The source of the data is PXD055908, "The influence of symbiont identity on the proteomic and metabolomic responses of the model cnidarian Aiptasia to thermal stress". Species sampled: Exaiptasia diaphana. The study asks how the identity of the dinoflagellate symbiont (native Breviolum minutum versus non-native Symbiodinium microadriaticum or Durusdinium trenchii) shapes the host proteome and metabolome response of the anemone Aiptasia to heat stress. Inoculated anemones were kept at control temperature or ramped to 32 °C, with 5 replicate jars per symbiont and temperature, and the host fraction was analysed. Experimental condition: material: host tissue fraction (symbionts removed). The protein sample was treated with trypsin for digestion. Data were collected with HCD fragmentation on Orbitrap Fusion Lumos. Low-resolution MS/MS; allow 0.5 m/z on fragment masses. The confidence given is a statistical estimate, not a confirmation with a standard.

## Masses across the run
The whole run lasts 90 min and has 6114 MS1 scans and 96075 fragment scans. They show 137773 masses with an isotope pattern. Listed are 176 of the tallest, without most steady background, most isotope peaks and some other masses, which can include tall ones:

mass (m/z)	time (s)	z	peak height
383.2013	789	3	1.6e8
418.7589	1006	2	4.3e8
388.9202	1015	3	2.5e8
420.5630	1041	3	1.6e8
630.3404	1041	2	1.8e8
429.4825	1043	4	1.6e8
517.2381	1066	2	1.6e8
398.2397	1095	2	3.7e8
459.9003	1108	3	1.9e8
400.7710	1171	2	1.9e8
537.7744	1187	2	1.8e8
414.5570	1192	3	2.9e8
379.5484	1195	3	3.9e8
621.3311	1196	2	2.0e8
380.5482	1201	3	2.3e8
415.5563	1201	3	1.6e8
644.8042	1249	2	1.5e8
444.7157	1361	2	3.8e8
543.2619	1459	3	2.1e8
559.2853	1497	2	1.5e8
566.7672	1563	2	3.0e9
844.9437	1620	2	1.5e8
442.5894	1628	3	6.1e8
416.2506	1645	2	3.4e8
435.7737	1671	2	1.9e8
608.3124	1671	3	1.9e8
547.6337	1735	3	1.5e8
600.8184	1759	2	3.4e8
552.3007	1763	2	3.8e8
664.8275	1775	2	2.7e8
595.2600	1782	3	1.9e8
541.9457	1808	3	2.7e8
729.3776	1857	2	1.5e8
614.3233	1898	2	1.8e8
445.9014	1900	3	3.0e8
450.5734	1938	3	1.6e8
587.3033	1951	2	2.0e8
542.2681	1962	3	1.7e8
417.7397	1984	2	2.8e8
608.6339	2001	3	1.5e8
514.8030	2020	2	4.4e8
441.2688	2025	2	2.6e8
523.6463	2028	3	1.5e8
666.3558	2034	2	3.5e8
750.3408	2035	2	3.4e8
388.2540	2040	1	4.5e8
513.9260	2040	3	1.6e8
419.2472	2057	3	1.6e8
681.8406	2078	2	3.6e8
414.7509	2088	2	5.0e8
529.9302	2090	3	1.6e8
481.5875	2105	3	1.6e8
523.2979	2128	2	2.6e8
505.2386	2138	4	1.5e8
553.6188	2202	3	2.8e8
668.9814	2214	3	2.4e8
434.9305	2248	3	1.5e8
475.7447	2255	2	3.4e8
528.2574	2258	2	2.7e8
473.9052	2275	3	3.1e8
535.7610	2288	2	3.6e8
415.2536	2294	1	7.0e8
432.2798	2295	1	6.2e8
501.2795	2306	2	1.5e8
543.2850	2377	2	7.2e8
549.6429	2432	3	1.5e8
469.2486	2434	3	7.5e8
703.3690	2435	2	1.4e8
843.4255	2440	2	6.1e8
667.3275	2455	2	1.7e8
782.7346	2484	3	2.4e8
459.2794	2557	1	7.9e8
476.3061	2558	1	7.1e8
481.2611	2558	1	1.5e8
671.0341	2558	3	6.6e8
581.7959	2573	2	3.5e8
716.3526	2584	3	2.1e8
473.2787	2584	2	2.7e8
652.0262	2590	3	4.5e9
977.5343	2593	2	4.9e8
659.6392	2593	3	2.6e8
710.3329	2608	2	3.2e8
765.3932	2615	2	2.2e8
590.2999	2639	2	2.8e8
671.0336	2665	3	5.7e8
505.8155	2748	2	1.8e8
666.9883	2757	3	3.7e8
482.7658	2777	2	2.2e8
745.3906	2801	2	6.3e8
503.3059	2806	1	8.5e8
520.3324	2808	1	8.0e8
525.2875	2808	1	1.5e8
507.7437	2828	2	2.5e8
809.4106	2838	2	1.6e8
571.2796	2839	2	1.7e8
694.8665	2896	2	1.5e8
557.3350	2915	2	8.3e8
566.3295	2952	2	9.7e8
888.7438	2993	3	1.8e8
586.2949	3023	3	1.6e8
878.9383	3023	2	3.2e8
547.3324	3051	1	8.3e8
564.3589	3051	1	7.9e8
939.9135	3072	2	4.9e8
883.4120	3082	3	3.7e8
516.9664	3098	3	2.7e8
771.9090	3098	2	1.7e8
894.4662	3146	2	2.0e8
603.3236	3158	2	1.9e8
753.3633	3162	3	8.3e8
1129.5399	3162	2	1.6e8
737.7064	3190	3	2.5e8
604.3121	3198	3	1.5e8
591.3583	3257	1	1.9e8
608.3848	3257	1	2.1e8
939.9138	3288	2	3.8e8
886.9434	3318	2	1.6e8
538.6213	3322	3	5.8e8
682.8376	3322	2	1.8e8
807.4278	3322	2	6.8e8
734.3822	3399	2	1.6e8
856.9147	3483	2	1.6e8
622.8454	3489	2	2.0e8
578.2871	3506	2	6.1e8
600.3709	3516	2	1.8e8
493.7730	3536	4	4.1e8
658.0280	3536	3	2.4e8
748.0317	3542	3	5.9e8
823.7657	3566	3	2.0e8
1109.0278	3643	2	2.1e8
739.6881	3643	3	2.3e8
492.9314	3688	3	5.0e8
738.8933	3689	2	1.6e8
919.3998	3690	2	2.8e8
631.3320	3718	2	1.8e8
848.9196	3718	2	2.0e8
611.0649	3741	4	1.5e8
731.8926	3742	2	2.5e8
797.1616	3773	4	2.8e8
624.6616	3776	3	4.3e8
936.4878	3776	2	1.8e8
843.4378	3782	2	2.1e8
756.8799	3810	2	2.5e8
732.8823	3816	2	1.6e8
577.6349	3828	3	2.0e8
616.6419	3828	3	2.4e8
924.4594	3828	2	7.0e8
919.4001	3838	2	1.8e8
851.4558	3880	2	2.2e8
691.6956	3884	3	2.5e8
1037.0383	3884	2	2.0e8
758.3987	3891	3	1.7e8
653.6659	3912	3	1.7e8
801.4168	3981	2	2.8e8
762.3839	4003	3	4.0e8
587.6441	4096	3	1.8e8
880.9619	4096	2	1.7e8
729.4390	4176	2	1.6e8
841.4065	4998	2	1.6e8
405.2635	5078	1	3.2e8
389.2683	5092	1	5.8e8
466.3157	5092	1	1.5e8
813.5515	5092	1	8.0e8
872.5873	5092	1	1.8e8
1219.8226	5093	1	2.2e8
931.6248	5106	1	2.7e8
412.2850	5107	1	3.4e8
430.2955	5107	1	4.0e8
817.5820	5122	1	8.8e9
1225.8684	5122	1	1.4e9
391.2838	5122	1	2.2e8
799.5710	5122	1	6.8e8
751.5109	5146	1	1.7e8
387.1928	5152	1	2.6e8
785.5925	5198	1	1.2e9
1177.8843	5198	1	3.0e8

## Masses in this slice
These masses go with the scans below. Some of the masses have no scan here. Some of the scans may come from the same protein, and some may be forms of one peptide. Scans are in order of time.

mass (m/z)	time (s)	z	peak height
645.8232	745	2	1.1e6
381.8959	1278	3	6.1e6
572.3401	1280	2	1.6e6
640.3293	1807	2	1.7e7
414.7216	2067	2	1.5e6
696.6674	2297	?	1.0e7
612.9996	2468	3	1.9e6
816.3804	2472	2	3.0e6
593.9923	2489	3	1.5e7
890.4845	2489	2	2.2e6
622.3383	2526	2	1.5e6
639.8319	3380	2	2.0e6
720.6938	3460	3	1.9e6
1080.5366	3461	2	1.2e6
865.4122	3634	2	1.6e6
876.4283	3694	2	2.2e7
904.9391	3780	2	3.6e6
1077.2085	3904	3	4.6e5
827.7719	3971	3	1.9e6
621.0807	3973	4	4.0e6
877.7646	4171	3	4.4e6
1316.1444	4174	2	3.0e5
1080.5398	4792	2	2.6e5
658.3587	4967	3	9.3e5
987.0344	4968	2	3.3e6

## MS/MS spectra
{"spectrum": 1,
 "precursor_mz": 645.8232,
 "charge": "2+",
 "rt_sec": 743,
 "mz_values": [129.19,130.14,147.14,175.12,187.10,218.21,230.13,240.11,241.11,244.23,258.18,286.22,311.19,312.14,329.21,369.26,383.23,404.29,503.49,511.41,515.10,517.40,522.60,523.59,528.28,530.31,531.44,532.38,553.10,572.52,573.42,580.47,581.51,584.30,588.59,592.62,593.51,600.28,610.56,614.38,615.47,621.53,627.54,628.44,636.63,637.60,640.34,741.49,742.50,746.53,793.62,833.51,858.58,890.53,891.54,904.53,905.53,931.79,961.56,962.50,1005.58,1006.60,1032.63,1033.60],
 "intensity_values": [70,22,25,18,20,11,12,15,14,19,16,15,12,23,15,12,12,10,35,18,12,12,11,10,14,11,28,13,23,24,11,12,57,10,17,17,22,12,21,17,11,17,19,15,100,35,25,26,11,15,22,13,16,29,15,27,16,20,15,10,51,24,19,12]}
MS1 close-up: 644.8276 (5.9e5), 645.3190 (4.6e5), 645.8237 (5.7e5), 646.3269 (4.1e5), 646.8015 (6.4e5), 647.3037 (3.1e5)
Best match: QEAAGSTPSGSVAK with an M+1 precursor (very high, 99%)
From: Hydroxysteroid dehydrogenase-like protein 2 (A0A913X6L5)
Annotation: 636.63 (p-H2O^2), 129.19 (y1-H2O), 581.51 (y13^2), 890.53 (y10), 147.14 (y1), 312.14 (b3-NH3), 1032.63 (y12), 258.18 (b2), 961.56 (y11), 240.11 (b2-H2O), 891.54 (y10 13C), 329.21 (b3), 746.53 (y8), 833.51 (y9), 1033.60 (y12 13C), 311.19 (b3-H2O), 383.23 (b4-NH3), 230.13 (a2), 218.21 (y2), 530.31 (y6-H2O), 404.29 (y4), 962.50 (y11 13C)

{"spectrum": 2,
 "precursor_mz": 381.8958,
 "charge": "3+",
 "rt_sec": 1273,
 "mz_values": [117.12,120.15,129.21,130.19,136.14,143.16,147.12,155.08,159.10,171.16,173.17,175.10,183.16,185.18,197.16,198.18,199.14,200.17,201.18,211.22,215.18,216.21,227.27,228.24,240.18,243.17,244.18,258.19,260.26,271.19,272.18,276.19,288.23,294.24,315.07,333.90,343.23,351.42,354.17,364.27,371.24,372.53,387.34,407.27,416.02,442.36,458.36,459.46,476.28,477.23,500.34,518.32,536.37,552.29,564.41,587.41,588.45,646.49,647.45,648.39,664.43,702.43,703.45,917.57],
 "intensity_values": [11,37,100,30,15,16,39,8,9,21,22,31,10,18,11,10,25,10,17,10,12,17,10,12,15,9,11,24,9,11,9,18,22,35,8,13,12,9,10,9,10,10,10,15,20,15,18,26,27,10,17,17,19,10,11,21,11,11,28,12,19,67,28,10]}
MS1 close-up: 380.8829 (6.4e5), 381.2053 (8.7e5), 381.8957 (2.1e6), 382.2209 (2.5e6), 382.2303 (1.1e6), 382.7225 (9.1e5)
Best match: ILSKDEAVLR (very high, 99%)
From: Fumarylacetoacetase (A0A913WXU7)
Annotation: 702.43 (y6), 294.24 (y5^2), 175.10 (y1), 703.45 (y6 13C), 459.46 (y8^2), 288.23 (y2), 587.41 (y5), 416.02 (y7^2), 458.36 (y4), 442.36 (b4), 588.45 (y5 13C), 387.34 (y3), 917.57 (y8), 227.27 (b2)

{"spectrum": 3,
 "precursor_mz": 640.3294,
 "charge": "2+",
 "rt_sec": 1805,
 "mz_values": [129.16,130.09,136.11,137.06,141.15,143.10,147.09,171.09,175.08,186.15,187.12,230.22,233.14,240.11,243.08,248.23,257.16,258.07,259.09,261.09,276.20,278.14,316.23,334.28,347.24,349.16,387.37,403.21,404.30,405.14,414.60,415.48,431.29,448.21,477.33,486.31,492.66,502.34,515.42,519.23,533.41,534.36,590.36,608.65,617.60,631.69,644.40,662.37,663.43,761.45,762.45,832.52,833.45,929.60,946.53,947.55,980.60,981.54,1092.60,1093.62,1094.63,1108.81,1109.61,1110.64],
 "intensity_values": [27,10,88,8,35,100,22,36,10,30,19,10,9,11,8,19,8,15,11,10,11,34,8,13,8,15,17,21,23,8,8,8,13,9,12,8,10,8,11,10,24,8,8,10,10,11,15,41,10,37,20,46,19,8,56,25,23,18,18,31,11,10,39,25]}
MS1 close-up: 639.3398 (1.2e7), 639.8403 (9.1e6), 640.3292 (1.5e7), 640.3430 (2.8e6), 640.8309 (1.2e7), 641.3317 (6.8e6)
Best match: AVYNAVEEGVTK (very high, 99%)
From: Hydroxysteroid dehydrogenase-like protein 2 (A0A913X6L5)
Annotation: 143.10 (a2), 136.11 (imm. Y), 946.53 (y9), 832.52 (y8), 662.37 (y6), 1109.61 (y10), 761.45 (y7), 171.09 (b2), 129.16 (y1-H2O), 1110.64 (y10 13C), 947.55 (y9 13C), 533.41 (y5), 404.30 (y4), 147.09 (y1), 762.45 (y7 13C), 248.23 (y2), 833.45 (y8 13C), 1092.60 (y10-NH3), 644.40 (y6-H2O), 431.29 (b4-NH3), 334.28 (b3), 519.23 (b5), 663.43 (y6 13C), 230.22 (y2-H2O), 448.21 (b4), 502.34 (b5-NH3), 534.36 (y5 13C), 347.24 (y3), 590.36 (a6), 316.23 (b3-H2O), 405.14 (y4 13C)

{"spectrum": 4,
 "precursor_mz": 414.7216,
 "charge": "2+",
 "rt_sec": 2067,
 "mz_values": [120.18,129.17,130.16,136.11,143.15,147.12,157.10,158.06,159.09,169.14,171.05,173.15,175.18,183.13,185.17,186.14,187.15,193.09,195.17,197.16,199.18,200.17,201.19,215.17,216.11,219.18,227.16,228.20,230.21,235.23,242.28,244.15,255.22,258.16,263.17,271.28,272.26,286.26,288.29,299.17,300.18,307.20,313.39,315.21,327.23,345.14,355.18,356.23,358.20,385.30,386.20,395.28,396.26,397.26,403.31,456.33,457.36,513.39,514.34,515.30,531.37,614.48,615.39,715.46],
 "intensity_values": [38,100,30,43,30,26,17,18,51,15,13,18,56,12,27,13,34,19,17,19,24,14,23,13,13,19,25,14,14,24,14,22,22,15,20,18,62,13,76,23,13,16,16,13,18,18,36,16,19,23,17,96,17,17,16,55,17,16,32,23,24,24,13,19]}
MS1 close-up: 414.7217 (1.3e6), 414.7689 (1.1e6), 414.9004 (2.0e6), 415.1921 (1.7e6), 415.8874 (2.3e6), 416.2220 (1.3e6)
Best match: EGWAIPR (moderate, 75%)
From: Tyrosine-protein kinase (A0A913X4K4), if the peptide is right
Annotation: 272.26 (y2), 175.18 (y1), 456.33 (y4), 355.18 (b3-H2O), 187.15 (b2), 385.30 (y3), 255.22 (y2-NH3), 345.14 (a3), 457.36 (y4 13C), 169.14 (b2-H2O)

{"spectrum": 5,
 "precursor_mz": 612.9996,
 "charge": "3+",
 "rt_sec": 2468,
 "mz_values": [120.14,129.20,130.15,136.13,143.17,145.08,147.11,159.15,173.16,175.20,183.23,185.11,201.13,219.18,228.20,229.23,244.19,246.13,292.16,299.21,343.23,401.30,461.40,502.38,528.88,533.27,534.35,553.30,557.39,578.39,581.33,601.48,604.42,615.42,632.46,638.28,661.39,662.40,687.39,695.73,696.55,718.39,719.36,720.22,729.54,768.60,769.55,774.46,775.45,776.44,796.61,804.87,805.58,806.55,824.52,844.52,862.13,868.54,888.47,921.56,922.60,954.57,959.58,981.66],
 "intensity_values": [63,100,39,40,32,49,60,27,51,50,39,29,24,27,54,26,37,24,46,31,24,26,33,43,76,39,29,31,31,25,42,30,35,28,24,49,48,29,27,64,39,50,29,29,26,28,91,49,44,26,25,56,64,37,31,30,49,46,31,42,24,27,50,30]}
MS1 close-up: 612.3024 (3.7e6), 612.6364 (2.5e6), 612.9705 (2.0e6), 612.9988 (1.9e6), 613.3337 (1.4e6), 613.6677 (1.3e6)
Best match: TAEPH(cam)PLLPGTIYTAAK (low, 55%) or (cam)-TAEPHPLLPGTIYTAAK (very low, 10%)
From: Hydroxysteroid dehydrogenase-like protein 2 (A0A913X6L5), if the peptide is right
Annotation, taking the likeliest candidate: 129.20 (y1-H2O), 147.11 (y1), 173.16 (b2), 145.08 (a2), 868.54 (y16^2), 921.56 (y9), 136.13 (imm. Y), 461.40 (y9^2), 553.30 (y5), 824.52 (y8), 768.60 (y14^2), 922.60 (y9 13C), 201.13 (y2-NH3)

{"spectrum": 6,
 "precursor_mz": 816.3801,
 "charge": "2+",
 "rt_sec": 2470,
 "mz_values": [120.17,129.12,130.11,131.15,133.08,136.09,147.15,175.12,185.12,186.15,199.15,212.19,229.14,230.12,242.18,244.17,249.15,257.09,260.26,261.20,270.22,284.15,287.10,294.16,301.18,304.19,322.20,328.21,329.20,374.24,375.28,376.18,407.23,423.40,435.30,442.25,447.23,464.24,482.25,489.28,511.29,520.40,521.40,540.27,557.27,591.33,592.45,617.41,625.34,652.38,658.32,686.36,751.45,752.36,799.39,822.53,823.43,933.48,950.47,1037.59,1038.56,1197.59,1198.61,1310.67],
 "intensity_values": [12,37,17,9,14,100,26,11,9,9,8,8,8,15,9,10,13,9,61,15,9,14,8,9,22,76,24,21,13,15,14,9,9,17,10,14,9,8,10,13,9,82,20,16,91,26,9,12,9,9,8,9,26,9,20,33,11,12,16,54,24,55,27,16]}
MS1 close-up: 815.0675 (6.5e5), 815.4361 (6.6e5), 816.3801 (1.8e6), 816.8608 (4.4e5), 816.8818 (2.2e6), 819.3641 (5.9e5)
Best match: GTYLC(cam)SQAC(cam)APYLK (very high, 99%)
From: Hydroxysteroid dehydrogenase-like protein 2 (A0A913X6L5)
Annotation: 136.09 (imm. Y), 520.40 (y4), 304.19 (b3-H2O), 260.26 (y2), 1197.59 (y10), 1037.59 (y9), 129.12 (y1-H2O), 822.53 (y7), 1198.61 (y10 13C), 591.33 (y5), 751.45 (y6), 147.15 (y1), 322.20 (b3), 1038.56 (y9 13C), 521.40 (y4 13C), 423.40 (y3), 950.47 (y8), 1310.67 (y11), 933.48 (y8-NH3), 823.43 (y7 13C), 435.30 (b4), 592.45 (y5 13C), 242.18 (y2-H2O), 294.16 (a3), 752.36 (y6 13C), 407.23 (a4)

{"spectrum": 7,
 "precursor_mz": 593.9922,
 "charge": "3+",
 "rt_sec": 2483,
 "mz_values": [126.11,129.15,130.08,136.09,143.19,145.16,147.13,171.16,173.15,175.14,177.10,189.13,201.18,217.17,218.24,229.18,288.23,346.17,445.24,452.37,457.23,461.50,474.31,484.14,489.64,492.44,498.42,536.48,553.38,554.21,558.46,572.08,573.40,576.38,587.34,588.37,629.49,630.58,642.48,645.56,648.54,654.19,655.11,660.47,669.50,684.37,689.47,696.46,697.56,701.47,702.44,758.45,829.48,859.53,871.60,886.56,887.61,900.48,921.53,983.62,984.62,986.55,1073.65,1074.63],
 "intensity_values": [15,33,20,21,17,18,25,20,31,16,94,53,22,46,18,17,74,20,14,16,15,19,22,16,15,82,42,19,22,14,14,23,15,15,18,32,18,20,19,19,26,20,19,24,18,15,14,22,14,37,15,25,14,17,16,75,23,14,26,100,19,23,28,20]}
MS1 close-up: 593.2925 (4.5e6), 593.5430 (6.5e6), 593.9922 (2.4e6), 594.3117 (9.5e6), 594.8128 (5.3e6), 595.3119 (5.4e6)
Best match: TAEPHPLLPGTIYTAAK (high, 90%)
From: Hydroxysteroid dehydrogenase-like protein 2 (A0A913X6L5)
Annotation: 498.42 (b10-H2O^2), 129.15 (y1-H2O), 588.37 (p-H2O^3), 173.15 (b2), 921.53 (y9), 147.13 (y1), 201.18 (y2-NH3), 553.38 (y5), 136.09 (imm. Y), 461.50 (y9^2 or y13^3), 145.16 (a2 or y3^2), 859.53 (b8)

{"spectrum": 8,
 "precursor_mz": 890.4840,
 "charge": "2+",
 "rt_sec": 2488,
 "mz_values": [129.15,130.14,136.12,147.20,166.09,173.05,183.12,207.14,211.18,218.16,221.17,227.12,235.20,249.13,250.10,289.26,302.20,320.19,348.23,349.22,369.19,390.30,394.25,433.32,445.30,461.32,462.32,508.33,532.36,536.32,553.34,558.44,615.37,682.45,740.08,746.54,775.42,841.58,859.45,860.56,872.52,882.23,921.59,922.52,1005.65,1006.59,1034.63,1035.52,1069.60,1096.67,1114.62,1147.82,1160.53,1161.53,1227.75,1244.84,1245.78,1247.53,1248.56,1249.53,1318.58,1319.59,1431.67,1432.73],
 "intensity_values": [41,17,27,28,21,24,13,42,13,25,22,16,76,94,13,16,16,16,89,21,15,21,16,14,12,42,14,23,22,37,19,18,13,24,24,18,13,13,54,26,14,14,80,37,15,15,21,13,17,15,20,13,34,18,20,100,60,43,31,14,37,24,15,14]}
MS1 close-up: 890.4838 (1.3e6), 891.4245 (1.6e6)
Same neutral mass as scan 7, at another charge and at about the same time. Recurring here: that scan's b2, b8, y1, y5 and y9.
Best match: TAEPHPLLPGTIYTAAK (very high, 99%)
From: Hydroxysteroid dehydrogenase-like protein 2 (A0A913X6L5)
Annotation: 1244.84 (y12), 921.59 (y9), 1245.78 (y12 13C), 859.45 (b8), 461.32 (y9^2), 129.15 (y1-H2O), 536.32 (b5), 922.52 (y9 13C), 147.20 (y1), 136.12 (imm. Y), 860.56 (b8 13C), 218.16 (y2), 740.08 (y14^2), 173.05 (b2), 508.33 (a5), 1034.63 (y10), 390.30 (y4), 1227.75 (b12), 1114.62 (b11), 553.34 (y5), 746.54 (b7), 289.26 (y3), 302.20 (b3), 1096.67 (b11-H2O), 841.58 (b8-H2O), 615.37 (b6-H2O), 1147.82 (y11), 1035.52 (y10 13C)

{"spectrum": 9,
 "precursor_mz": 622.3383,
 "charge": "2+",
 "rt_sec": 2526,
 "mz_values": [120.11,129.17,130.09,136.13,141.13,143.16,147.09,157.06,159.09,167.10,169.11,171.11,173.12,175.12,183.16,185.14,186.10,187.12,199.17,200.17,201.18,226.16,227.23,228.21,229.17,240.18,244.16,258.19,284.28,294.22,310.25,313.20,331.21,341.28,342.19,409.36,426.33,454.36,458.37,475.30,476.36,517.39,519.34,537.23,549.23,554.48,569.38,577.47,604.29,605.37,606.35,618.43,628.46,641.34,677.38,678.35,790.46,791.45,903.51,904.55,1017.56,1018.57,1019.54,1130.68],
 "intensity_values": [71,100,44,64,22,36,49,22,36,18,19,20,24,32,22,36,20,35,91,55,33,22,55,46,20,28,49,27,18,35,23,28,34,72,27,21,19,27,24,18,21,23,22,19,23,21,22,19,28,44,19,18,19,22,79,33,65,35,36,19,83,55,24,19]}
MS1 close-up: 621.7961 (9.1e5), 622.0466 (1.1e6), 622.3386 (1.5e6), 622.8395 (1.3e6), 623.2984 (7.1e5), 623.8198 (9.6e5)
Best match: ILNLIC(cam)GESPK (very high, 99%)
From: SSD domain-containing protein (A0A913YGP0)
Annotation: 129.17 (y1-H2O), 199.17 (a2), 1017.56 (y9), 677.38 (y6), 341.28 (b3), 790.46 (y7), 227.23 (b2), 1018.57 (y9 13C), 244.16 (y2), 147.09 (y1), 903.51 (y8), 791.45 (y7 13C), 331.21 (y3), 678.35 (y6 13C), 313.20 (a3 or y3-H2O), 454.36 (b4), 517.39 (y5), 226.16 (y2-H2O), 904.55 (y8 13C), 1130.68 (y10), 426.33 (a4)

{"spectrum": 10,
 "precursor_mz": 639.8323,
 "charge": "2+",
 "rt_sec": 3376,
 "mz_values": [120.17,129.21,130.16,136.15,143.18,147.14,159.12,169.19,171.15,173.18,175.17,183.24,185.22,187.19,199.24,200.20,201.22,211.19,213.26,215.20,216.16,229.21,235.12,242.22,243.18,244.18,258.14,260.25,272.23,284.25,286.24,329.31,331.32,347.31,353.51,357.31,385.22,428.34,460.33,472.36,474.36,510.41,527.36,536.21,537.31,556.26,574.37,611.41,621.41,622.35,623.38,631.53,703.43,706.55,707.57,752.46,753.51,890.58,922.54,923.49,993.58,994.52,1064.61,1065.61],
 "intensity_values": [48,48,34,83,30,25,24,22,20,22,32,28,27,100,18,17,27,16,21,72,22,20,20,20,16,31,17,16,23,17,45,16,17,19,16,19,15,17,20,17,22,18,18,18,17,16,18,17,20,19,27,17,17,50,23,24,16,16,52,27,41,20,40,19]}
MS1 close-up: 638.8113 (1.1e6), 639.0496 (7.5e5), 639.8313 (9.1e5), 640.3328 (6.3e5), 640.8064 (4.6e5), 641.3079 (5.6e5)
Best match: DVAAGLEYLEAK (very high, 99%)
From: Tyrosine-protein kinase (A0A913X4K4)
Annotation: 187.19 (a2), 136.15 (imm. Y), 215.20 (b2), 922.54 (y8), 129.21 (y1-H2O), 286.24 (b3), 993.58 (y9), 1064.61 (y10), 923.49 (y8 13C), 623.38 (y5), 147.14 (y1), 752.46 (y6), 460.33 (y4), 994.52 (y9 13C), 357.31 (b4), 1065.61 (y10 13C), 347.31 (y3), 527.36 (b6), 258.14 (a3), 329.31 (a4 or y3-H2O)

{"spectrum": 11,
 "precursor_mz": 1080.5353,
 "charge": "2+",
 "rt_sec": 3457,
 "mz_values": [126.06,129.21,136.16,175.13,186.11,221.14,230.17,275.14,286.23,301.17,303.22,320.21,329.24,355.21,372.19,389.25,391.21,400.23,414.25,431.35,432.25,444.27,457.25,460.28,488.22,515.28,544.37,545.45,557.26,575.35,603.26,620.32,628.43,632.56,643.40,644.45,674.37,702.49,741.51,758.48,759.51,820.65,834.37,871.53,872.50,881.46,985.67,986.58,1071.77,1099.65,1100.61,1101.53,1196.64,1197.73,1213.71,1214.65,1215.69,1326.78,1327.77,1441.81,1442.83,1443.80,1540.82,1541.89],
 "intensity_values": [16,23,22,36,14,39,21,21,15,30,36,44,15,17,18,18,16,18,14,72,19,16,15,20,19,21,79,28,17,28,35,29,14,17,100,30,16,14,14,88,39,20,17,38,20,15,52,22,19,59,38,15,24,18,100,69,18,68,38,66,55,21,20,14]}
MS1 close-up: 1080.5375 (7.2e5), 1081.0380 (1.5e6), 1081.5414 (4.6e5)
Best match: YGVANDVDLNNNIDVLQQR (very high, 99%)
From: Tetraspanin (A0A913Y293)
Annotation: 1213.71 (y10), 643.40 (y5), 758.48 (y6), 544.37 (y4), 431.35 (y3), 1214.65 (y10 13C), 1326.78 (y11), 1441.81 (y12), 1099.65 (y9), 1442.83 (y12 13C), 985.67 (y8), 320.21 (b3), 759.51 (y6 13C), 221.14 (b2), 1327.77 (y11 13C), 871.53 (y7), 1100.61 (y9 13C), 303.22 (y2), 175.13 (y1), 603.26 (b6-NH3), 644.45 (y5 13C), 620.32 (b6), 545.45 (y4 13C), 1196.64 (y10-NH3), 986.58 (y8 13C), 872.50 (y7 13C), 1540.82 (y13), 1071.77 (p-H2O^2), 432.25 (y3 13C), 488.22 (b5-NH3), 1197.73 (y10-NH3 13C), 834.37 (b8), 391.21 (b4), 286.23 (y2-NH3), 741.51 (y6-NH3), 1541.89 (y13 13C), 414.25 (y3-NH3), 702.49 (b7-NH3)

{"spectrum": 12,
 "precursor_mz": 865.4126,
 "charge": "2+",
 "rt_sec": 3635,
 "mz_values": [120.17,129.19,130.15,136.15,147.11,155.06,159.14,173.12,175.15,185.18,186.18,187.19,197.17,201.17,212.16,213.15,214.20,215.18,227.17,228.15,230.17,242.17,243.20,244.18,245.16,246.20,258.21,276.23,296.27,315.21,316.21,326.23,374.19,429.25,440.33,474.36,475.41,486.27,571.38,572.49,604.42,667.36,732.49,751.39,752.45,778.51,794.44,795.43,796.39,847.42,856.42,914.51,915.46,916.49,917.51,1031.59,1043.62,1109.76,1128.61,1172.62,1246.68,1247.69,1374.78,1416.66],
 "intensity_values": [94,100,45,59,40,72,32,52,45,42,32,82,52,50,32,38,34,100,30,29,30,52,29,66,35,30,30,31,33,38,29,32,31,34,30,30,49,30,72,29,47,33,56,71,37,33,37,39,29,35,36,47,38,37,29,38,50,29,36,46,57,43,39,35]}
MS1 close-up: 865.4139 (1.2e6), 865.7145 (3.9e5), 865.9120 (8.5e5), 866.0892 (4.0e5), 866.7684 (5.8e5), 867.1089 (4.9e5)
Best match: LTVDEEEYFENLTK (very high, 99%)
From: Tyrosine-protein kinase (A0A913X4K4)
Annotation: 215.18 (b2), 129.19 (y1-H2O), 120.17 (imm. F), 187.19 (a2), 751.39 (y6), 136.15 (imm. Y), 197.17 (b2-H2O), 1043.62 (y8), 475.41 (y4), 914.51 (y7), 604.42 (y5), 1172.62 (y9), 147.11 (y1), 752.45 (y6 13C), 856.42 (p-H2O^2), 1416.66 (y11), 429.25 (b4), 296.27 (b3-H2O)

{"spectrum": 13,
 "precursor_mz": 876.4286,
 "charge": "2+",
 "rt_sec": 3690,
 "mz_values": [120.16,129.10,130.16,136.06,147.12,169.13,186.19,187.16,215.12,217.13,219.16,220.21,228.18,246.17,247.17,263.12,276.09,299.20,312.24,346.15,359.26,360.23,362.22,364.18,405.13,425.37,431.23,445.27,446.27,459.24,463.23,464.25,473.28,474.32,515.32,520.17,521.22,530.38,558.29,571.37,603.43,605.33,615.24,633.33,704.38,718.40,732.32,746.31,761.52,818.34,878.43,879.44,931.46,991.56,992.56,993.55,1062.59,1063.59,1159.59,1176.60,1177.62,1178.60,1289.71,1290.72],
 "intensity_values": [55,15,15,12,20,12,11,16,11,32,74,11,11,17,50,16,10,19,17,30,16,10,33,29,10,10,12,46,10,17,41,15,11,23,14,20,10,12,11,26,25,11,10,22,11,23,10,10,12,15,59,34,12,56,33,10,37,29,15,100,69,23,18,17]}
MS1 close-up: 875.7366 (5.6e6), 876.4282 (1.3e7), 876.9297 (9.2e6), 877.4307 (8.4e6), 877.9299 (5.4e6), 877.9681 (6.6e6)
Best match: VFDTINALC(cam)DEDLVK (very high, 99%)
From: Hydroxysteroid dehydrogenase-like protein 2 (A0A913X6L5)
Annotation: 1176.60 (y10), 219.16 (a2), 1177.62 (y10 13C), 878.43 (y7), 991.56 (y8), 120.16 (imm. F), 247.17 (b2), 445.27 (b4-H2O), 463.23 (b4), 1062.59 (y9), 879.44 (y7 13C), 992.56 (y8 13C), 362.22 (b3), 1063.59 (y9 13C), 603.43 (y5), 718.40 (y6), 474.32 (y4), 147.12 (y1), 1289.71 (y11), 246.17 (y2), 1290.72 (y11 13C), 359.26 (y3), 1159.59 (y10-NH3), 129.10 (y1-H2O), 464.25 (b4 13C), 761.52 (b7), 558.29 (b5-H2O), 228.18 (y2-H2O), 446.27 (b4-H2O 13C)

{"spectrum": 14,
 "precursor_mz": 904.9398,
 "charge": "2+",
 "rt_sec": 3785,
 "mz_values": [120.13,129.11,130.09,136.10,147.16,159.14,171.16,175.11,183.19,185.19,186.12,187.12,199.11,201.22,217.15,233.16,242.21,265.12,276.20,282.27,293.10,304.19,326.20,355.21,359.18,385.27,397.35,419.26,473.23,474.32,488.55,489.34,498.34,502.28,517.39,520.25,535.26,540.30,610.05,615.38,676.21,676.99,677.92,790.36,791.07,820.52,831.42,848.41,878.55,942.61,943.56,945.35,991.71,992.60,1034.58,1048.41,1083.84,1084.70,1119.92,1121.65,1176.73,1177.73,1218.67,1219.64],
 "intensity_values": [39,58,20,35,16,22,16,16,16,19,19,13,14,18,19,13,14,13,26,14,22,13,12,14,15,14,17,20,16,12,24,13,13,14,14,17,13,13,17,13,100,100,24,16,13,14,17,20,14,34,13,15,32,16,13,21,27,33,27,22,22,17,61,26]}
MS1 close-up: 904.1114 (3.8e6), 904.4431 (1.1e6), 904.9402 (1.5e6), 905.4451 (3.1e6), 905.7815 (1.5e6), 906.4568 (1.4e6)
Relative to scan 13, the neutral mass is about 57.02 Da heavier. Recurring here: that scan's y1, y3, y7, y8 and y10. Shifted by that mass: that scan's b2 to 304.19, b3 to 419.26, b4 to 520.25.
Best match: (cam)-VFDTINALC(cam)DEDLVK (moderate, 75%)
From: Hydroxysteroid dehydrogenase-like protein 2 (A0A913X6L5), if the peptide is right
Annotation: 129.11 (a1), 120.13 (imm. F), 991.71 (y8), 276.20 (a2), 1176.73 (y10), 419.26 (b3), 1177.73 (y10 13C), 520.25 (b4), 992.60 (y8 13C), 147.16 (y1), 359.18 (y3), 502.28 (b4-H2O), 878.55 (y7), 304.19 (b2), 615.38 (b5-H2O)

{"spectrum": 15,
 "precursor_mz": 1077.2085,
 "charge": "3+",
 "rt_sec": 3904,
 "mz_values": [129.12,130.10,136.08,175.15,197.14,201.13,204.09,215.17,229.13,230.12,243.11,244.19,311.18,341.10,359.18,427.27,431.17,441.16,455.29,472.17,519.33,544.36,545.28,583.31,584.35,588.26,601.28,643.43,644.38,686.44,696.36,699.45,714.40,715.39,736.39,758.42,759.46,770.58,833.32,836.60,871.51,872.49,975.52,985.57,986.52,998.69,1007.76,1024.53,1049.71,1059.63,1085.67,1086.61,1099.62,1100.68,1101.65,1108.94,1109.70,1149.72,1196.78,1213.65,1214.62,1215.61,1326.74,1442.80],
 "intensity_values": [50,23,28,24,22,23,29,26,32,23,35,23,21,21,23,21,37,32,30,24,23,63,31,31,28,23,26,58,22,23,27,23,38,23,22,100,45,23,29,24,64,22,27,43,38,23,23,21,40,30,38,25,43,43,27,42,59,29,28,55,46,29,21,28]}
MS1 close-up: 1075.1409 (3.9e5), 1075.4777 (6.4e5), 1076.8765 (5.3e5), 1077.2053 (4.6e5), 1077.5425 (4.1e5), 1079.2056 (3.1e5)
Best match: ELDDQILNKYGVANDVDLNNNIDVLQQR with an M+1 precursor (very high, 98%)
From: Tetraspanin (A0A913Y293)
Annotation: 758.42 (y6), 871.51 (y7), 544.36 (y4), 643.43 (y5), 1213.65 (y10), 1214.62 (y10 13C), 759.46 (y6 13C), 1099.62 (y9), 985.57 (y8), 714.40 (b6), 431.17 (y3), 243.11 (b2), 583.31 (b5-H2O), 455.29 (b4-H2O), 1442.80 (b13-NH3), 136.08 (imm. Y), 696.36 (b6-H2O), 601.28 (b5), 215.17 (a2), 175.15 (y1), 715.39 (b6 13C), 644.38 (y5 13C), 872.49 (y7 13C), 1326.74 (y11)

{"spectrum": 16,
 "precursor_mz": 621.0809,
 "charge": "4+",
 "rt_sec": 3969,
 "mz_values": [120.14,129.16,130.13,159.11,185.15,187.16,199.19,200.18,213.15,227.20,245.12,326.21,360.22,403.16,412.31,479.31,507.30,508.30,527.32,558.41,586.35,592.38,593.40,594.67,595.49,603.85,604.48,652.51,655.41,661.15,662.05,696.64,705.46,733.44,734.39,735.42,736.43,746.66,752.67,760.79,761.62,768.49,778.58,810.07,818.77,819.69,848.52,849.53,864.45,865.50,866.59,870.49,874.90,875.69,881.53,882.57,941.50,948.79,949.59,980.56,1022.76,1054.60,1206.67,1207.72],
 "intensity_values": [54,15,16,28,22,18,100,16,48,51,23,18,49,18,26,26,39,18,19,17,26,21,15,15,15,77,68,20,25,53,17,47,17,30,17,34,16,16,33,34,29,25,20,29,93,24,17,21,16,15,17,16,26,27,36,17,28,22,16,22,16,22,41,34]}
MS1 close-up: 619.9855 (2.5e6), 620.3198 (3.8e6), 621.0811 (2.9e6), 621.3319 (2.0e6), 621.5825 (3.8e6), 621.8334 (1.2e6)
Best match: LLPDFFLDEANPEVLLKDHQK (very high, 99%)
From: Hydroxysteroid dehydrogenase-like protein 2 (A0A913X6L5)
Annotation: 199.19 (a2), 818.77 (y14^2), 603.85 (y10^2), 120.14 (imm. F), 661.15 (y11^2), 227.20 (b2), 696.64 (y12^2), 1206.67 (y10), 881.53 (y7), 760.79 (y13^2), 1207.72 (y10 13C), 752.67 (y19^3), 733.44 (b6), 586.35 (b5), 874.90 (y15^2), 412.31 (y3), 768.49 (y6), 655.41 (y5), 980.56 (y8), 948.79 (y16^2), 527.32 (y4), 403.16 (y10^3), 734.39 (b6 13C), 848.52 (b15-H2O^2), 882.57 (y7 13C), 705.46 (a6), 130.13 (y1-NH3), 129.16 (y1-H2O)

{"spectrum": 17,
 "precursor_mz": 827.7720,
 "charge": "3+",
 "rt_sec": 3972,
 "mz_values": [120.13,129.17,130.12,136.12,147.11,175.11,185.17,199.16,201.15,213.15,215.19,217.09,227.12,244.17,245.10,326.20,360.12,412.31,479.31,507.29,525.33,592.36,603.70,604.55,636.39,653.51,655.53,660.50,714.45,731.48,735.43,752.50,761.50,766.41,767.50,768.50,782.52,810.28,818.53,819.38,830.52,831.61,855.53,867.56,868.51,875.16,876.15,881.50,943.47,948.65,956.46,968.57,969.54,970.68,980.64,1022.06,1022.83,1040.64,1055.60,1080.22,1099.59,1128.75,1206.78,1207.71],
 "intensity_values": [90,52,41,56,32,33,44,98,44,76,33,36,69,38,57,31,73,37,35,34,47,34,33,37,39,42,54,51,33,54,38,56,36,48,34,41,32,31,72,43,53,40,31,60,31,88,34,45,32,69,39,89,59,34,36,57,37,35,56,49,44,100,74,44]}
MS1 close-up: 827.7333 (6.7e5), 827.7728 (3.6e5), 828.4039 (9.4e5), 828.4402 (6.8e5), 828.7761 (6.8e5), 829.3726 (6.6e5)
The same neutral mass as scan 16, at another charge and at about the same time. The peaks in common include that scan's y5, y6, y7, y8, y10, y14^2, y15^2 and y16^2.
Best match: LLPDFFLDEANPEVLLKDHQK (very high, 99%)
From: Hydroxysteroid dehydrogenase-like protein 2 (A0A913X6L5)
Annotation: 199.16 (a2), 120.13 (imm. F), 875.16 (y15^2), 1206.78 (y10), 818.53 (y14^2), 227.12 (b2), 948.65 (y16^2), 1022.06 (y17^2), 655.53 (y5), 881.50 (y7), 1207.71 (y10 13C), 768.50 (y6), 412.31 (y3), 980.64 (y8), 147.11 (y1)

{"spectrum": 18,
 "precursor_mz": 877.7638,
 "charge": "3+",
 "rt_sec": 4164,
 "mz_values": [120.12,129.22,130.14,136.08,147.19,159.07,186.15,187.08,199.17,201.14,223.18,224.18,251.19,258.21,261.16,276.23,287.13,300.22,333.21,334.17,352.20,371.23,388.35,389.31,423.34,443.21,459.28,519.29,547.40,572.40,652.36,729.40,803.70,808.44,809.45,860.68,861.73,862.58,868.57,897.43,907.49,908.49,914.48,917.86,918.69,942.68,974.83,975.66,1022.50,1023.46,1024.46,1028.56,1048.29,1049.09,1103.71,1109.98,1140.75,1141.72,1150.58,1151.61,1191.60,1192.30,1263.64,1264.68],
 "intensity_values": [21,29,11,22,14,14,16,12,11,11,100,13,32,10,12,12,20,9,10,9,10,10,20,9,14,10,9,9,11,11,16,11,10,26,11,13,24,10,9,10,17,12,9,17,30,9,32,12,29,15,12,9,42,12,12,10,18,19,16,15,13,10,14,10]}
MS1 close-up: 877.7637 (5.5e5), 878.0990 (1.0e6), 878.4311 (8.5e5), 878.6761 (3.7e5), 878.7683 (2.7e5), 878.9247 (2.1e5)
Best match: SYTGQFLIDEDVLKDVGVNDFEK (very high, 99%)
From: Hydroxysteroid dehydrogenase-like protein 2 (A0A913X6L5)
Annotation: 223.18 (a2), 1048.29 (y18^2), 974.83 (y17^2), 251.19 (b2), 1022.50 (y9), 808.44 (y7), 861.73 (y15^2), 136.08 (imm. Y), 120.12 (imm. F), 1140.75 (y20^2), 917.86 (y16^2), 907.49 (y8), 652.36 (y5), 1150.58 (y10), 1023.46 (y9 13C), 1263.64 (y11 or y22-H2O^2), 423.34 (y3), 147.19 (y1), 276.23 (y2), 908.49 (y8 13C), 809.45 (y7 13C), 352.20 (b3), 258.21 (y2-H2O), 519.29 (b5-H2O)

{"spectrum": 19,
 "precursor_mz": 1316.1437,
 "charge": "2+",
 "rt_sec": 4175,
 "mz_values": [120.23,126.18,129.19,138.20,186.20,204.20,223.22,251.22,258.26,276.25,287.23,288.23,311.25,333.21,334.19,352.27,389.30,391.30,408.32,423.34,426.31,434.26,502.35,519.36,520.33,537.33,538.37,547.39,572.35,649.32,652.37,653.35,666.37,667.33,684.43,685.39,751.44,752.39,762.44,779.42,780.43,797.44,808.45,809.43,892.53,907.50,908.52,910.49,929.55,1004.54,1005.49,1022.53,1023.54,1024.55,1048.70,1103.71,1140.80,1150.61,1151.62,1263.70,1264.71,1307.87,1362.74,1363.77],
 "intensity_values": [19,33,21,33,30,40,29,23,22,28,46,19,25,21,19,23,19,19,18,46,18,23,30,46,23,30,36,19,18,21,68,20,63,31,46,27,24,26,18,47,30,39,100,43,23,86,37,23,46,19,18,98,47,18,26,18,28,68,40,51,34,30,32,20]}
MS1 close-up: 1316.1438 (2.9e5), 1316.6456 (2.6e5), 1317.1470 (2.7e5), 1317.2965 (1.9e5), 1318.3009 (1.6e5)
Same neutral mass as scan 18, in a different charge state and at about the same time. Recurring here: scan 18's y2, y3, y5, y7, y8, y9, y10 and y20^2.
Best match: SYTGQFLIDEDVLKDVGVNDFEK (very high, 99%)
From: Hydroxysteroid dehydrogenase-like protein 2 (A0A913X6L5)
Annotation: 808.45 (y7), 1022.53 (y9), 907.50 (y8), 652.37 (y5), 1150.61 (y10), 666.37 (b6-H2O), 1263.70 (y11), 1023.54 (y9 13C), 779.42 (b7-H2O), 519.36 (b5-H2O), 423.34 (y3), 684.43 (b6), 809.43 (y7 13C), 1151.62 (y10 13C), 797.44 (b7), 908.52 (y8 13C), 538.37 (y4), 1264.71 (y11 13C), 1362.74 (y12), 667.33 (b6-H2O 13C), 537.33 (b5), 223.22 (a2), 1140.80 (y20^2), 276.25 (y2), 685.39 (b6 13C), 751.44 (y6), 352.27 (b3), 251.22 (b2), 910.49 (b8), 892.53 (b8-H2O), 258.26 (y2-H2O), 129.19 (y1-H2O), 1363.77 (y12 13C), 653.35 (y5 13C), 1004.54 (y9-H2O), 391.30 (b4-H2O), 120.23 (imm. F)

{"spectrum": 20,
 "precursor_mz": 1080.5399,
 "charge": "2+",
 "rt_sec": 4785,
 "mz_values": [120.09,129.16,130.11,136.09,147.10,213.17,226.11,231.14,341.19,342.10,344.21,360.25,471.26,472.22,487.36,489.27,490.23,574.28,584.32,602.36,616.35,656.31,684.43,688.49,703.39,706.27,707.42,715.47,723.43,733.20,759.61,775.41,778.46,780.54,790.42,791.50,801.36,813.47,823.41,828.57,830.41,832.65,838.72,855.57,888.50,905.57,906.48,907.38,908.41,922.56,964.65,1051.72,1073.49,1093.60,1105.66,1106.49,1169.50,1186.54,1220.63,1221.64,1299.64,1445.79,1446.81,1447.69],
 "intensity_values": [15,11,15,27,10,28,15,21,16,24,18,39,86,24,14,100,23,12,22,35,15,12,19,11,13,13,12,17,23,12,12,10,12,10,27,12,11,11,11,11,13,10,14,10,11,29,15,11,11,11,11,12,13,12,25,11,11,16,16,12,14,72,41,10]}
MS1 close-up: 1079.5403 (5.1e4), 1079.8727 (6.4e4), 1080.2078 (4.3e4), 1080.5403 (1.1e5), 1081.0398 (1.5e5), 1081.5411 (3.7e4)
Best match: (pyro)-QFTELLPQDSIDSSENLIK (very high, 99%)
From: FAS-associated factor 1 (A0A913WZ04)
Annotation: 489.27 (b4), 471.26 (b4-H2O), 1445.79 (y13), 1446.81 (y13 13C), 360.25 (b3), 602.36 (b5), 905.57 (y8), 790.42 (y7), 1105.66 (y10), 723.43 (y13^2), 490.23 (b4 13C), 584.32 (b5-H2O), 231.14 (a2), 715.47 (b6), 1220.63 (y11), 130.11 (y1-NH3), 120.09 (imm. F), 906.48 (y8 13C), 616.35 (y5), 487.36 (y4), 703.39 (y6), 1221.64 (y11 13C), 791.50 (y7 13C), 574.28 (a5), 1106.49 (y10 13C), 129.16 (y1-H2O), 888.50 (y8-NH3), 922.56 (b8-H2O), 147.10 (y1)

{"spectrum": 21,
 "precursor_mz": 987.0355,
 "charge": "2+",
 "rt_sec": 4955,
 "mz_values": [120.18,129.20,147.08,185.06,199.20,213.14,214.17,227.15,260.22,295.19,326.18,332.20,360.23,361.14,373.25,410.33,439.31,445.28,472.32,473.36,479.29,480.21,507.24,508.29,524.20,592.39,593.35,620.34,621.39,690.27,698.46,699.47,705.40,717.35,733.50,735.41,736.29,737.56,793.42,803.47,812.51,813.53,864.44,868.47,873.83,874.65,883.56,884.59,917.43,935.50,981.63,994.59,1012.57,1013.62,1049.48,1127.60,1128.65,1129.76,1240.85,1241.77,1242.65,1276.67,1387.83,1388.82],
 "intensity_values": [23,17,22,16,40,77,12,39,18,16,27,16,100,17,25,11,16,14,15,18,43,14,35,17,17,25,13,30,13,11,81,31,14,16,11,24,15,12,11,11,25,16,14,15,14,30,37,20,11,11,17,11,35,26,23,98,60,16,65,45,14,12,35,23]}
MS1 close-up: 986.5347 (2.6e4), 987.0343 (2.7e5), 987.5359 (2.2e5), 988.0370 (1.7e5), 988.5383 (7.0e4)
Compared with scan 17, the neutral mass is about 508.24 Da lighter. Recurring here: scan 17's b2 and y1. Shifted by that mass: that scan's y6 to 260.22 (y2 here), y7 to 373.25 (y3 here), y8 to 472.32 (y4 here), y10 to 698.46 (y6 here).
Best match: LLPDFFLDEANPEVLLK (very high, 99%)
From: Hydroxysteroid dehydrogenase-like protein 2 (A0A913X6L5)
Annotation: 1127.60 (y10), 698.46 (y6), 1240.85 (y11), 1128.65 (y10 13C), 1241.77 (y11 13C), 199.20 (a2), 227.15 (b2), 883.56 (y8), 507.24 (y9^2), 1012.57 (y9), 1387.83 (y12), 699.47 (y6 13C), 1013.62 (y9 13C), 373.25 (y3), 812.51 (y7), 1388.82 (y12 13C), 120.18 (imm. F), 147.08 (y1), 884.59 (y8 13C), 260.22 (y2), 129.20 (y1-H2O), 439.31 (b4), 813.53 (y7 13C), 472.32 (y4), 705.40 (a6), 994.59 (y9-H2O), 733.50 (b6)

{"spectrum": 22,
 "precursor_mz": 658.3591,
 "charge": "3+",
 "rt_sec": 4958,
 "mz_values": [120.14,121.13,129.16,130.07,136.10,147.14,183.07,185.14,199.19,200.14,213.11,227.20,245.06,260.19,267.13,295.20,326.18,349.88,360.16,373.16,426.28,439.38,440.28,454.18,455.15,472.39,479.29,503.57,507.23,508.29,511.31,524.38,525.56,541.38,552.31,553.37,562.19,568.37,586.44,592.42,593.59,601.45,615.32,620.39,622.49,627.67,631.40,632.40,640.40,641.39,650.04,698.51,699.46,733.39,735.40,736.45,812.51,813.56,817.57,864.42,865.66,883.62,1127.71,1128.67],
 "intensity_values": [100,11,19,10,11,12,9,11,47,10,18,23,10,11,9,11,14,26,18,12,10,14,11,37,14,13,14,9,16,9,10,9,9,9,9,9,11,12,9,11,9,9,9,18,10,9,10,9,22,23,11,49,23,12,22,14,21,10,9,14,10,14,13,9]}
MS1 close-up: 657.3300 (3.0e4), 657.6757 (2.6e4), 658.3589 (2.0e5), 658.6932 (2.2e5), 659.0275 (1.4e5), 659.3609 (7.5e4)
The same neutral mass as scan 21, at another charge and at about the same time. Recurring here: that scan's b6, y1, y2, y4, y6, y7, y8 and y10.
Best match: LLPDFFLDEANPEVLLK (very high, 99%)
From: Hydroxysteroid dehydrogenase-like protein 2 (A0A913X6L5)
Annotation: 120.14 (imm. F), 698.51 (y6), 199.19 (a2), 349.88 (y6^2), 227.20 (b2), 699.46 (y6 13C), 812.51 (y7), 129.16 (y1-H2O), 439.38 (b4), 883.62 (y8), 472.39 (y4), 1127.71 (y10), 147.14 (y1), 568.37 (b5-H2O), 733.39 (b6), 260.19 (y2), 813.56 (y7 13C), 601.45 (y5), 1128.67 (y10 13C), 586.44 (b5)

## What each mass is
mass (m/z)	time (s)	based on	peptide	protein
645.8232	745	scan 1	QEAAGSTPSGSVAK with an M+1 precursor	Hydroxysteroid dehydrogenase-like protein 2 (A0A913X6L5)
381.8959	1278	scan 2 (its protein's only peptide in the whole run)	ILSKDEAVLR	Fumarylacetoacetase (A0A913WXU7) (rests on one peptide)
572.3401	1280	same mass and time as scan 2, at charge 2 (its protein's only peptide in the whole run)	ILSKDEAVLR	Fumarylacetoacetase (A0A913WXU7) (rests on one peptide)
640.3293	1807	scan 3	AVYNAVEEGVTK	Hydroxysteroid dehydrogenase-like protein 2 (A0A913X6L5)
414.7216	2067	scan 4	EGWAIPR (uncertain)	Tyrosine-protein kinase (A0A913X4K4), if the peptide is right
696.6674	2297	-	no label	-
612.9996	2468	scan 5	TAEPH(cam)PLLPGTIYTAAK (uncertain)	Hydroxysteroid dehydrogenase-like protein 2 (A0A913X6L5), if the peptide is right
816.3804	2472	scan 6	GTYLC(cam)SQAC(cam)APYLK	Hydroxysteroid dehydrogenase-like protein 2 (A0A913X6L5)
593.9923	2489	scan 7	TAEPHPLLPGTIYTAAK	Hydroxysteroid dehydrogenase-like protein 2 (A0A913X6L5)
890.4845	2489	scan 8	TAEPHPLLPGTIYTAAK	Hydroxysteroid dehydrogenase-like protein 2 (A0A913X6L5)
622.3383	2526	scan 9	ILNLIC(cam)GESPK	SSD domain-containing protein (A0A913YGP0)
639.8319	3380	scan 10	DVAAGLEYLEAK	Tyrosine-protein kinase (A0A913X4K4)
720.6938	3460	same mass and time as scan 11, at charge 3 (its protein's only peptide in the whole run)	YGVANDVDLNNNIDVLQQR	Tetraspanin (A0A913Y293) (rests on one peptide)
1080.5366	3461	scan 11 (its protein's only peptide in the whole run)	YGVANDVDLNNNIDVLQQR	Tetraspanin (A0A913Y293) (rests on one peptide)
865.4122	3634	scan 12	LTVDEEEYFENLTK	Tyrosine-protein kinase (A0A913X4K4)
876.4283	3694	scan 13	VFDTINALC(cam)DEDLVK	Hydroxysteroid dehydrogenase-like protein 2 (A0A913X6L5)
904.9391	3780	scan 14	(cam)-VFDTINALC(cam)DEDLVK (uncertain)	Hydroxysteroid dehydrogenase-like protein 2 (A0A913X6L5), if the peptide is right
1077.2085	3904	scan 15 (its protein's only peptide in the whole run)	ELDDQILNKYGVANDVDLNNNIDVLQQR with an M+1 precursor	Tetraspanin (A0A913Y293) (rests on one peptide)
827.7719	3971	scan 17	LLPDFFLDEANPEVLLKDHQK	Hydroxysteroid dehydrogenase-like protein 2 (A0A913X6L5)
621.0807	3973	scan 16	LLPDFFLDEANPEVLLKDHQK	Hydroxysteroid dehydrogenase-like protein 2 (A0A913X6L5)
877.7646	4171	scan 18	SYTGQFLIDEDVLKDVGVNDFEK	Hydroxysteroid dehydrogenase-like protein 2 (A0A913X6L5)
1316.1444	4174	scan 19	SYTGQFLIDEDVLKDVGVNDFEK	Hydroxysteroid dehydrogenase-like protein 2 (A0A913X6L5)
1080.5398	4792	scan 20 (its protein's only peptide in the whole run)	(pyro)-QFTELLPQDSIDSSENLIK	FAS-associated factor 1 (A0A913WZ04) (rests on one peptide)
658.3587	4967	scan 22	LLPDFFLDEANPEVLLK	Hydroxysteroid dehydrogenase-like protein 2 (A0A913X6L5)
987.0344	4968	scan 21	LLPDFFLDEANPEVLLK	Hydroxysteroid dehydrogenase-like protein 2 (A0A913X6L5)

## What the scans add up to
- Scans 1, 3, 6, 7, 8, 13, 16, 17, 18, 19, 21 and 22: 8 peptides of Hydroxysteroid dehydrogenase-like protein 2 (A0A913X6L5). These scans cover residues 42-58, 79-90, 127-140, 238-260, 269-289 and 293-321 of its 413 residues. Scans 5 and 14 may belong here too.
- Scans 10 and 12: 2 peptides of Tyrosine-protein kinase (A0A913X4K4). These scans cover residues 136-149 and 274-285 of its 425 residues. Scan 4 may belong here too.
- Scans 11 and 15: 2 peptides of Tetraspanin (A0A913Y293). These scans cover residues 116-143 of its 241 residues.